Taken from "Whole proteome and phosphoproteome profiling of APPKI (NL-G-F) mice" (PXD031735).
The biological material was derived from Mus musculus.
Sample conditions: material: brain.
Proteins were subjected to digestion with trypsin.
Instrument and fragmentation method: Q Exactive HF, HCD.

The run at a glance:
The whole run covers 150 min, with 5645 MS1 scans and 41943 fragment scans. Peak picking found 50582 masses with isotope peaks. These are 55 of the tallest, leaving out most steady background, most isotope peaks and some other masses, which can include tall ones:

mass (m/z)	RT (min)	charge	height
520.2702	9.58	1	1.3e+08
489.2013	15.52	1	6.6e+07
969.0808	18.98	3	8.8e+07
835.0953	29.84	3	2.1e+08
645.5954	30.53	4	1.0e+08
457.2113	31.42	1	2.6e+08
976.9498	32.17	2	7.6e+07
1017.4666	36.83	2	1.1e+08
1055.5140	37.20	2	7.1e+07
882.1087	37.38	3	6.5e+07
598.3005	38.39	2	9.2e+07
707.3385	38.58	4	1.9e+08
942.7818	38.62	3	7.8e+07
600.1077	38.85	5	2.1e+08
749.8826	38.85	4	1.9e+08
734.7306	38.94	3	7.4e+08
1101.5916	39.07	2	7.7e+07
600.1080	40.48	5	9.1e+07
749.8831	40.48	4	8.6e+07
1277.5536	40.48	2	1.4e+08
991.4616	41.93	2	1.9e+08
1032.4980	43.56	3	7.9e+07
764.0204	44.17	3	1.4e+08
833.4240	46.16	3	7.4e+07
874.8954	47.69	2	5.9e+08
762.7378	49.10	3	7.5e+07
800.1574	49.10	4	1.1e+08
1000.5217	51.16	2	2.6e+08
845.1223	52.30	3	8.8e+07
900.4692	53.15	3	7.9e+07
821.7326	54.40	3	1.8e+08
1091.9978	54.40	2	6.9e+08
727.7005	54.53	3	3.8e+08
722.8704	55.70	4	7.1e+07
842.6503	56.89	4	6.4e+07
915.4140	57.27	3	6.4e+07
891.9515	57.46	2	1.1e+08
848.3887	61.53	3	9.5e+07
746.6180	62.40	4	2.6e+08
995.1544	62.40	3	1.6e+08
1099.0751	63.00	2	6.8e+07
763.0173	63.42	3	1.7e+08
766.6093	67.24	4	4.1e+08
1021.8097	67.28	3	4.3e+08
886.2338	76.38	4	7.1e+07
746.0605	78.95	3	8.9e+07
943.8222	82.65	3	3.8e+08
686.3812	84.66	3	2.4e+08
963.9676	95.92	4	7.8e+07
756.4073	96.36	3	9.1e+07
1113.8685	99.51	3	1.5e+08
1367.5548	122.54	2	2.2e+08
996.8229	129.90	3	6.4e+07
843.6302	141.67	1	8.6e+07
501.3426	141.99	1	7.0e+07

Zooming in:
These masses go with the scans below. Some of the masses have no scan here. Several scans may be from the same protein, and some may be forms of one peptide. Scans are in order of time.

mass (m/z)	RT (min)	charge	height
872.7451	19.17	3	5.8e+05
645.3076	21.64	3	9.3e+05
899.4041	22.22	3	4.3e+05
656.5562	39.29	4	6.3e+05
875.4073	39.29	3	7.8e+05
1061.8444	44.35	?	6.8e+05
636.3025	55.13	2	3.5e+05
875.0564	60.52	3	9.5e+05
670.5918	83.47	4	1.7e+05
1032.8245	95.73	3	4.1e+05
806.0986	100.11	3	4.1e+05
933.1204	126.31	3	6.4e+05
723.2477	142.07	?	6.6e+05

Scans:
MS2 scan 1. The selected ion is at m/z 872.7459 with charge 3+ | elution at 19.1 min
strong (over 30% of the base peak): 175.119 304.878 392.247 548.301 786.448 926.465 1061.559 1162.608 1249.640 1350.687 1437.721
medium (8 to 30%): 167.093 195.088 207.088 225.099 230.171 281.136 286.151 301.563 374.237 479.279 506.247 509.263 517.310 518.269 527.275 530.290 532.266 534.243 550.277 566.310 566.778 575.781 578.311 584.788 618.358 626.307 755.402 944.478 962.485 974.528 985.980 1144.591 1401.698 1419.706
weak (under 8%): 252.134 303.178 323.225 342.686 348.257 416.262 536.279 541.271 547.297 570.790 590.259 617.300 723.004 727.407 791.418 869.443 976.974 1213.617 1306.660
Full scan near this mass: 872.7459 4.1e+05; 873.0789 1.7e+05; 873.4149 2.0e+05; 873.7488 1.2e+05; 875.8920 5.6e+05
Identified fragments: [(175.119, "y1 +R"), (303.178, "y2 +Q"), (416.262, "y3 +L"), (517.310, "y4 +T"), (618.358, "y5 +T"), (786.448, "y7 +PA"), (974.528, "y9 +TS"), (1061.559, "y10 +S"), (1162.608, "y11 +T"), (1249.640, "y12 +S"), (1350.687, "y13 +T"), (1437.721, "y14 +S"), (985.980, "y21^2"), (392.247, "b1 +[TMTpro]-S"), (479.279, "b2 +S"), (590.259, "b10^2"), (286.151, "y2-NH3"), (1144.591, "y11-H2O"), (1419.706, "y14-H2O"), (976.974, "y21-H2O^2"), (548.301, "b3-H3PO4"), (944.478, "b9-H3PO4"), (541.271, "b10-H3PO4^2"), (584.788, "b11-H3PO4^2"), (167.093, "int. GH-CO"), (195.088, "int. GH"), (207.088, "int. HS-H2O"), (225.099, "int. HS")]
ID: [TMTpro]-SSS[Phospho]PGAGGGHSTSTSTSPATTLQR
Confidence: probable
Alternative assignments: [TMTpro]-SSSPGAGGGHS[Phospho]TSTSTSPATTLQR (unlikely)

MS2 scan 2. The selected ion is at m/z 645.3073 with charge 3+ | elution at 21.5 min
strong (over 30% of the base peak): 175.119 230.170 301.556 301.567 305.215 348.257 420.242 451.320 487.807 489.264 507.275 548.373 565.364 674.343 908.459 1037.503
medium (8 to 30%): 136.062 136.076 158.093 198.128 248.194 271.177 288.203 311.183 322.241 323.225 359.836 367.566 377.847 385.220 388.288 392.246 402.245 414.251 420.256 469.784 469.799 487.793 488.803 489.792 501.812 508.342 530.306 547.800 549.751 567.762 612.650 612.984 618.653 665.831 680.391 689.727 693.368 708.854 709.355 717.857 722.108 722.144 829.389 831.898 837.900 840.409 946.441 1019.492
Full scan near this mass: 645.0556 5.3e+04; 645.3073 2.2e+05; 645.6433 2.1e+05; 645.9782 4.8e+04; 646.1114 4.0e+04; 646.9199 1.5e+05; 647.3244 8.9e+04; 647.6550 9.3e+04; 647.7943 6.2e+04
Identified fragments: [(175.119, "y1 +R"), (288.203, "y2 +L"), (402.245, "y3 +N"), (530.306, "y4 +Q"), (693.368, "y5 +Y"), (908.459, "y7 +SQ"), (1037.503, "y8 +E"), (674.343, "y11^2 +PGR"), (420.242, "b1 +[TMTpro]-D"), (158.093, "y1-NH3"), (271.177, "y2-NH3"), (385.220, "y3-NH3"), (1019.492, "y8-H2O"), (665.831, "y11-NH3^2"), (708.854, "y12-H3PO4^2"), (489.264, "b2-H3PO4"), (717.857, "b10-H3PO4^2"), (392.246, "a1"), (612.650, "parent-H3PO4^3"), (311.183, "int. PGR"), (136.076, "immonium Y"), (305.215, "tag ion"), (612.984, "parent-H3PO4^3 13C"), (709.355, "y12-H3PO4^2 13C")]
ID: [TMTpro]-DS[Phospho]PGRESQYQNLR
Confidence: confident

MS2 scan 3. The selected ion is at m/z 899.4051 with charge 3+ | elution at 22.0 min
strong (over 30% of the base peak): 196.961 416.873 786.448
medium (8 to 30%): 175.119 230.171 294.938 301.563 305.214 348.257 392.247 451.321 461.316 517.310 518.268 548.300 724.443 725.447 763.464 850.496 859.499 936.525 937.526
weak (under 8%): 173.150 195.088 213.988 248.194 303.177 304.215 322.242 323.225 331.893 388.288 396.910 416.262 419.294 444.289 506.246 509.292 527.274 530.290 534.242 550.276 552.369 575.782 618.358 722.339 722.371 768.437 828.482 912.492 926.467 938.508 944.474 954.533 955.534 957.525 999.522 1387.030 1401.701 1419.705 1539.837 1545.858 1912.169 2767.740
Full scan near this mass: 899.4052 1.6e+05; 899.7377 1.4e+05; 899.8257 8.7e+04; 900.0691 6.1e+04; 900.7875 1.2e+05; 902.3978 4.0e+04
Identified fragments: [(175.119, "y1 +R"), (303.177, "y2 +Q"), (416.262, "y3 +L"), (517.310, "y4 +T"), (618.358, "y5 +T"), (786.448, "y7 +PA"), (392.247, "b1 +[TMTpro]-S"), (768.437, "y7-H2O"), (1419.705, "y14-H3PO4"), (548.300, "b3-H3PO4"), (944.474, "b9-H3PO4"), (305.214, "tag ion")]
ID: [TMTpro]-SSS[Phospho]PGAGGGHSTSTSTS[Phospho]PATTLQR
Confidence: possible
Alternative assignments: [TMTpro]-SS[Phospho]SPGAGGGHSTSTSTS[Phospho]PATTLQR (unlikely); [TMTpro]-SSS[Phospho]PGAGGGHSTSTS[Phospho]TSPATTLQR (unlikely)

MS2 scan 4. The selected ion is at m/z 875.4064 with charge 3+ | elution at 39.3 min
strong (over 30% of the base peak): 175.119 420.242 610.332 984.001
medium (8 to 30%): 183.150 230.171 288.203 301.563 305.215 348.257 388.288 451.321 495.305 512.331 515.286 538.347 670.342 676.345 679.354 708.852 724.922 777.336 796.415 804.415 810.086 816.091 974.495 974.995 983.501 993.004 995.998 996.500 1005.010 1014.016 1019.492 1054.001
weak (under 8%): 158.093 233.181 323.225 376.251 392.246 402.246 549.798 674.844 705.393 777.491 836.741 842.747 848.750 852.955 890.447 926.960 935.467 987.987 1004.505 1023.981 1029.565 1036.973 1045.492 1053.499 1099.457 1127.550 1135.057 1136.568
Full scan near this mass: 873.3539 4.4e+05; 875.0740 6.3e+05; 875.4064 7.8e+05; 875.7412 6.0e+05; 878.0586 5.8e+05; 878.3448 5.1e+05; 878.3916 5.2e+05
Identified fragments: [(175.119, "y1 +R"), (288.203, "y2 +L"), (402.246, "y3 +N"), (420.242, "b1 +[TMTpro]-D"), (1029.565, "b7"), (515.286, "b7^2"), (158.093, "y1-NH3"), (676.345, "y5-NH3"), (890.447, "y7-H3PO4"), (1019.492, "y8-H3PO4"), (1099.457, "y8-H2O"), (1053.499, "y18-H3PO4^2"), (549.798, "b8-H3PO4^2"), (392.246, "a1"), (495.305, "int. PLGAR"), (610.332, "int. PLGARD"), (305.215, "tag ion"), (1054.001, "y18-H3PO4^2 13C")]
ID: [TMTpro]-DPLGARDS[Phospho]PGRES[Phospho]QYQNLR as its M+1 isotope
Confidence: probable

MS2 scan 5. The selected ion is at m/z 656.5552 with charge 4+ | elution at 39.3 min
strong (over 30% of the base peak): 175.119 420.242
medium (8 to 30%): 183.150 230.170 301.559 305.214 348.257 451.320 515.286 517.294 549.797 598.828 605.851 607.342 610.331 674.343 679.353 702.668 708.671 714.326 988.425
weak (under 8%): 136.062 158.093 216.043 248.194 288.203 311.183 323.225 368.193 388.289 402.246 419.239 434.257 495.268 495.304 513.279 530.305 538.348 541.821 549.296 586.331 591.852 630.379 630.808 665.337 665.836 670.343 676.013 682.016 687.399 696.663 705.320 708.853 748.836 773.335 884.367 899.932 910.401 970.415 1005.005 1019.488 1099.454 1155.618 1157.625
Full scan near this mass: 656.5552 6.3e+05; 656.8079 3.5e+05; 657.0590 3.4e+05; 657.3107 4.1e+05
Compared with scan 2, this peptide measures about 689.29 Da heavier. Recurring here: that scan's b1, y1, y2, y3 and y4.
Identified fragments: [(175.119, "y1 +R"), (288.203, "y2 +L"), (402.246, "y3 +N"), (530.305, "y4 +Q"), (773.335, "y5 +Y[Phospho]"), (988.425, "y7 +SQ"), (714.326, "y11^2"), (420.242, "b1 +[TMTpro]-D"), (517.294, "b2 +P"), (630.379, "b3 +L"), (687.399, "b4 +G"), (515.286, "b7^2 +ARD"), (158.093, "y1-NH3"), (513.279, "y4-NH3"), (884.367, "y6-NH3"), (970.415, "y7-H2O"), (1099.454, "y8-H2O"), (705.320, "y11-H2O^2"), (748.836, "y12-H3PO4^2"), (549.797, "b8-H3PO4^2"), (311.183, "int. PGR"), (495.304, "int. PLGAR"), (610.331, "int. PLGARD"), (216.043, "immonium Y(ph)"), (305.214, "tag ion")]
ID: [TMTpro]-DPLGARDS[Phospho]PGRESQY[Phospho]QNLR
Confidence: likely
Alternative assignments: [TMTpro]-DPLGARDS[Phospho]PGRES[Phospho]QYQNLR (unlikely)

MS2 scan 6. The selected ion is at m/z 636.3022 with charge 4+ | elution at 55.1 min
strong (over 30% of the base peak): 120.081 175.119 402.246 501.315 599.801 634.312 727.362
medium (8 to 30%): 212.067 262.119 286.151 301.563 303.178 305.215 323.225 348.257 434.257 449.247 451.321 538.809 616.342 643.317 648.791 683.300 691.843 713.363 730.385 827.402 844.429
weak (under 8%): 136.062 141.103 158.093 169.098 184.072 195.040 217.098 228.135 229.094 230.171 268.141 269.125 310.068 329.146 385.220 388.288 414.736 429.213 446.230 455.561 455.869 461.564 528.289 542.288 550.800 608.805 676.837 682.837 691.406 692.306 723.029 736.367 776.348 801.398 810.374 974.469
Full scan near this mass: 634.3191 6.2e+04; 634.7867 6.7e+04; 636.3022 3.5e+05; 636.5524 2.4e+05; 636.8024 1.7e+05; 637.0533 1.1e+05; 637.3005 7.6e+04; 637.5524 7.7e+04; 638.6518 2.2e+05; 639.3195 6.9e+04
Identified fragments: [(175.119, "y1 +R"), (303.178, "y2 +Q"), (402.246, "y3 +V"), (501.315, "y4 +V"), (616.342, "y5 +D"), (730.385, "y6 +N"), (844.429, "y7 +N"), (434.257, "b1 +[TMTpro]-E"), (691.406, "b3 +TR"), (414.736, "b4^2 +H"), (648.791, "b7^2 +S[Phospho]WD"), (692.306, "b8^2 +S"), (776.348, "b10^2 +PA"), (158.093, "y1-NH3"), (286.151, "y2-NH3"), (385.220, "y3-NH3"), (713.363, "y6-NH3"), (827.402, "y7-NH3"), (974.469, "y8-NH3"), (449.247, "b5-H3PO4^2"), (542.288, "b6-H3PO4^2"), (599.801, "b7-H3PO4^2"), (643.317, "b8-H3PO4^2"), (683.300, "b8-H2O^2"), (691.843, "b9-H3PO4^2"), (727.362, "b10-H3PO4^2"), (141.103, "int. PA-CO"), (169.098, "int. PA"), (228.135, "int. VQ"), (229.094, "int. NN"), (262.119, "int. FN"), (329.146, "int. NDV"), (120.081, "immonium F"), (305.215, "tag ion")]
ID: [TMTpro]-ETRHS[Phospho]WDSPAFNNDVVQR
Confidence: confident

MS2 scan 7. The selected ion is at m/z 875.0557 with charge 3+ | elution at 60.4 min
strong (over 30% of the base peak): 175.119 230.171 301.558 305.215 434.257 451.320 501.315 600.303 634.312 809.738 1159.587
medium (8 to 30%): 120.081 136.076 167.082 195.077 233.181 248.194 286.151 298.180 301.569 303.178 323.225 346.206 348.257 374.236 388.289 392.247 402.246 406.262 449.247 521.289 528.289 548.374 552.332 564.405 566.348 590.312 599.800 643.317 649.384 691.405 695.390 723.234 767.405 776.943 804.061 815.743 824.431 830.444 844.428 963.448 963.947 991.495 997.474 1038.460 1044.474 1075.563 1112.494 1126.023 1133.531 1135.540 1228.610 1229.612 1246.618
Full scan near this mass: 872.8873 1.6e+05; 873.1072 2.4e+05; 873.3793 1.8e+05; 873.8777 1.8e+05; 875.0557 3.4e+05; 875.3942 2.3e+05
Identified fragments: [(175.119, "y1 +R"), (303.178, "y2 +Q"), (402.246, "y3 +V"), (501.315, "y4 +V"), (844.428, "y7 +NND"), (991.495, "y8 +F"), (1159.587, "y10 +PA"), (434.257, "b1 +[TMTpro]-E"), (691.405, "b3 +TR"), (346.206, "b3^2"), (286.151, "y2-NH3"), (1228.610, "y11-H3PO4"), (449.247, "b5-H3PO4^2"), (599.800, "b7-H3PO4^2"), (406.262, "a1"), (120.081, "immonium F"), (305.215, "tag ion"), (600.303, "b7-H3PO4^2 13C"), (1229.612, "y11-H3PO4 13C")]
ID: [TMTpro]-ETRHS[Phospho]WDS[Phospho]PAFNNDVVQR as its M+1 isotope
Confidence: probable

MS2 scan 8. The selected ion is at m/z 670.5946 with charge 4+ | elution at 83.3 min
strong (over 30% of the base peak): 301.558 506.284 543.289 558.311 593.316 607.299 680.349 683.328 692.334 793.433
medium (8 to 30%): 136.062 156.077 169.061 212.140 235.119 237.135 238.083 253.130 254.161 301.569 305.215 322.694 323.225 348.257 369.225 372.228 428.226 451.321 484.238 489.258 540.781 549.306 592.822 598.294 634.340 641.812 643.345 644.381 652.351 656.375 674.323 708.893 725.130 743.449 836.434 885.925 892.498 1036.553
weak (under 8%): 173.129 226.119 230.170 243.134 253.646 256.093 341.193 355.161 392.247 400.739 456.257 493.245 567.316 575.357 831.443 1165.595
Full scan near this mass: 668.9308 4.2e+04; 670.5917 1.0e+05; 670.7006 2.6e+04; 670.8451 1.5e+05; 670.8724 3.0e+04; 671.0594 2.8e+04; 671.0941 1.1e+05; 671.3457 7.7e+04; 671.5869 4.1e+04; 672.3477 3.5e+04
Identified fragments: [(156.077, "y1 +H"), (253.130, "y2 +P"), (506.284, "y4 +PR"), (253.646, "y4^2"), (593.316, "y5 +S"), (680.349, "y6 +S"), (793.433, "y7 +I"), (892.498, "y8 +V"), (1036.553, "y10 +GS"), (1165.595, "y11 +E"), (575.357, "b2 +[TMTpro]-RN"), (493.245, "b6^2"), (607.299, "b8^2 +LD"), (235.119, "y2-H2O"), (489.258, "y4-NH3"), (644.381, "b3-H3PO4"), (322.694, "b3-H3PO4^2"), (743.449, "b4-H3PO4"), (372.228, "b4-H3PO4^2"), (400.739, "b5-H3PO4^2"), (484.238, "b6-H2O^2"), (540.781, "b7-H2O^2"), (558.311, "b8-H3PO4^2"), (598.294, "b8-H2O^2"), (641.812, "b9-H2O^2"), (652.351, "b10-H3PO4^2"), (692.334, "b10-H2O^2"), (708.893, "b11-H3PO4^2"), (243.134, "int. IE"), (254.161, "int. PR"), (341.193, "int. SPR"), (428.226, "int. SSPR"), (305.215, "tag ion")]
ID: [TMTpro]-RNS[Phospho]VGSLDSTIEGSVISSPRPH
Confidence: confident

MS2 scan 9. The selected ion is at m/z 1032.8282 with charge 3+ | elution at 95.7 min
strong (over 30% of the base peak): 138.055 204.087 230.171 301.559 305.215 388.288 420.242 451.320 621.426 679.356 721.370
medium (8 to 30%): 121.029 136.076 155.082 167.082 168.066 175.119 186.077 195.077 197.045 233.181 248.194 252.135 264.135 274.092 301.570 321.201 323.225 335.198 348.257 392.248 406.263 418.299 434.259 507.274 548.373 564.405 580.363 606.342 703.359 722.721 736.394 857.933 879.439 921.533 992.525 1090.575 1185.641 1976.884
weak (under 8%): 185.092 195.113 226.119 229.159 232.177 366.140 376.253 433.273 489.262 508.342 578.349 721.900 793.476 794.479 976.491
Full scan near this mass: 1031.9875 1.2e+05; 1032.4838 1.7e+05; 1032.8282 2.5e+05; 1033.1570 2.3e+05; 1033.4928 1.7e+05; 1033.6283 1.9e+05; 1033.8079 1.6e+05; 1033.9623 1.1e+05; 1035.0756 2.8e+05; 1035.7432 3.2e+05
Identified fragments: [(451.320, "y1 +K[TMTpro]"), (564.405, "y2 +L"), (621.426, "y3 +G"), (793.476, "y5 +GD"), (921.533, "y7 +GA"), (1185.641, "y9 +TY"), (420.242, "b1 +[TMTpro]-D"), (507.274, "b2 +S"), (606.342, "b3 +V"), (721.370, "b4 +N[Deamidated]"), (489.262, "b2-H2O"), (703.359, "b4-H2O"), (392.248, "a1"), (578.349, "a3"), (366.140, "int. T[Phospho]LA"), (136.076, "immonium Y"), (305.215, "tag ion"), (794.479, "y5 13C")]
ID: [TMTpro]-DSVN[Deamidated]GT[Phospho]LARS[Phospho]SLEDTYGAGDGLK[TMTpro] as its M+1 isotope
Confidence: probable

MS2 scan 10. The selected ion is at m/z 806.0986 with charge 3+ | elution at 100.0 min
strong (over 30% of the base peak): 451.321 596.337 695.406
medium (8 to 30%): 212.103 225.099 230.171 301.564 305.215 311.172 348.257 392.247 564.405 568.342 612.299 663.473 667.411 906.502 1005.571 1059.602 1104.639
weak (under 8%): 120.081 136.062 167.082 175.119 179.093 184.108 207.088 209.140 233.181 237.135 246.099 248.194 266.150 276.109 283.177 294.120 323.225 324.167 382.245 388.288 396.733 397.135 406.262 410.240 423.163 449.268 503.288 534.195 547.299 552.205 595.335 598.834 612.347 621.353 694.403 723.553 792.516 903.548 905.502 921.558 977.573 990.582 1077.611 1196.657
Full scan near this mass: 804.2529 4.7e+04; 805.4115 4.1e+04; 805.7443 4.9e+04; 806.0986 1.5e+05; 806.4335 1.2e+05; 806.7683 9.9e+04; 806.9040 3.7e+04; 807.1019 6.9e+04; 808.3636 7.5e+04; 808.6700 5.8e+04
Identified fragments: [(451.321, "y1 +K[TMTpro]"), (564.405, "y2 +I"), (663.473, "y3 +V"), (792.516, "y4 +E"), (921.558, "y5 +E"), (392.247, "b1 +[TMTpro]-S"), (449.268, "b2 +G"), (596.337, "b3 +F"), (695.406, "b4 +V"), (906.502, "b6 +PN"), (1005.571, "b7 +V"), (1104.639, "b8 +V"), (621.353, "b9^2 +H"), (903.548, "y5-H2O"), (990.582, "y6-H3PO4"), (1077.611, "y7-H3PO4"), (612.347, "b9-H2O^2"), (568.342, "a3"), (667.411, "a4"), (977.573, "a7"), (184.108, "int. PN-CO"), (207.088, "int. HS-H2O"), (209.140, "int. VH-CO"), (212.103, "int. PN"), (225.099, "int. HS"), (237.135, "int. VH"), (311.172, "int. VPN"), (324.167, "int. VHS"), (410.240, "int. VPNV"), (547.299, "int. PNVVH"), (120.081, "immonium F"), (305.215, "tag ion")]
ID: [TMTpro]-SGFVPNVVHSS[Phospho]EEVIK[TMTpro]
Confidence: probable
Alternative assignments: [TMTpro]-SGFVPNVVHS[Phospho]SEEVIK[TMTpro] (unlikely)

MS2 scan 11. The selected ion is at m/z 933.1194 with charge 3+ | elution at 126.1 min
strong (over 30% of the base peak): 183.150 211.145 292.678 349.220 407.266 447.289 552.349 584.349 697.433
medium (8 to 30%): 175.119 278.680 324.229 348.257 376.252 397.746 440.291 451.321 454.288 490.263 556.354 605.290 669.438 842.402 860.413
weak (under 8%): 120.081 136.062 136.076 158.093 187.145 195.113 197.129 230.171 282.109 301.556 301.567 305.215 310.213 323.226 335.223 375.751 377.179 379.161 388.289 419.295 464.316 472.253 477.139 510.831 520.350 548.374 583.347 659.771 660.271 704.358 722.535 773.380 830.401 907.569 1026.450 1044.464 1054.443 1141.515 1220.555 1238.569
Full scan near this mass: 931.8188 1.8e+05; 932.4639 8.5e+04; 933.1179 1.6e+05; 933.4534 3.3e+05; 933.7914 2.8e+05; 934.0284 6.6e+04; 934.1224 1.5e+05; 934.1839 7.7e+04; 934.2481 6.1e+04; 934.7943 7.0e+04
Identified fragments: [(175.119, "y1 +R"), (377.179, "y3 +SD"), (490.263, "y4 +L"), (605.290, "y5 +D"), (704.358, "y6 +V"), (376.252, "b1 +[TMTpro]-A"), (447.289, "b2 +A"), (584.349, "b3 +H"), (292.678, "b3^2"), (697.433, "b4 +L"), (349.220, "b4^2"), (397.746, "b5^2 +P"), (907.569, "b6 +L"), (454.288, "b6^2"), (510.831, "b7^2 +L"), (158.093, "y1-NH3"), (472.253, "y4-H2O"), (773.380, "y7-H3PO4"), (860.413, "y8-H3PO4"), (552.349, "b8-H3PO4^2"), (348.257, "a1"), (419.295, "a2"), (556.354, "a3"), (669.438, "a4"), (183.150, "int. LP-CO"), (195.113, "int. PP"), (211.145, "int. LP"), (324.229, "int. LPL"), (305.215, "tag ion")]
ID: [TMTpro]-AAHLPLLT[Phospho]IEPPSDSS[Phospho]VDLSDR
Confidence: likely
Alternative assignments: [TMTpro]-AAHLPLLT[Phospho]IEPPSDS[Phospho]SVDLSDR (unlikely)

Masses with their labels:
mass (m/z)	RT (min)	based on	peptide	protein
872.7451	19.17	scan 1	[TMTpro]-SSS[Phospho]PGAGGGHSTSTSTSPATTLQR (site uncertain)	Iqsec2
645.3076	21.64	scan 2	[TMTpro]-DS[Phospho]PGRESQYQNLR	Iqsec2
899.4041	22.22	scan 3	[TMTpro]-SSS[Phospho]PGAGGGHSTSTSTS[Phospho]PATTLQR (only a guess)	Iqsec2, if the peptide is right
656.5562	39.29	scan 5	[TMTpro]-DPLGARDS[Phospho]PGRESQY[Phospho]QNLR (site uncertain)	Iqsec2
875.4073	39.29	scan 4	[TMTpro]-DPLGARDS[Phospho]PGRES[Phospho]QYQNLR as its M+1 isotope	Iqsec2
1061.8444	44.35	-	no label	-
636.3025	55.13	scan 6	[TMTpro]-ETRHS[Phospho]WDSPAFNNDVVQR	Iqsec2
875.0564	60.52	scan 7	[TMTpro]-ETRHS[Phospho]WDS[Phospho]PAFNNDVVQR as its M+1 isotope	Iqsec2
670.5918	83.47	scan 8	[TMTpro]-RNS[Phospho]VGSLDSTIEGSVISSPRPH	Iqsec2
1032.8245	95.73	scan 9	[TMTpro]-DSVN[Deamidated]GT[Phospho]LARS[Phospho]SLEDTYGAGDGLK[TMTpro] as its M+1 isotope	Iqsec2
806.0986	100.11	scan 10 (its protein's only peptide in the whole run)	[TMTpro]-SGFVPNVVHSS[Phospho]EEVIK[TMTpro] (site uncertain)	Rab39b (rests on one peptide)
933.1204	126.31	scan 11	[TMTpro]-AAHLPLLT[Phospho]IEPPSDSS[Phospho]VDLSDR (site uncertain)	Iqsec2
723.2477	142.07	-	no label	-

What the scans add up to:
- Scans 1, 2, 4, 5, 6, 7, 8, 9 and 11: 7 peptides of IQ motif and SEC7 domain-containing protein 2 (Iqsec2, Q5DU25). These scans cover residues 75-93, 212-235, 578-599, 727-744, 1104-1126 and 1146-1167 of its 1478 residues. Scan 3 may belong here too.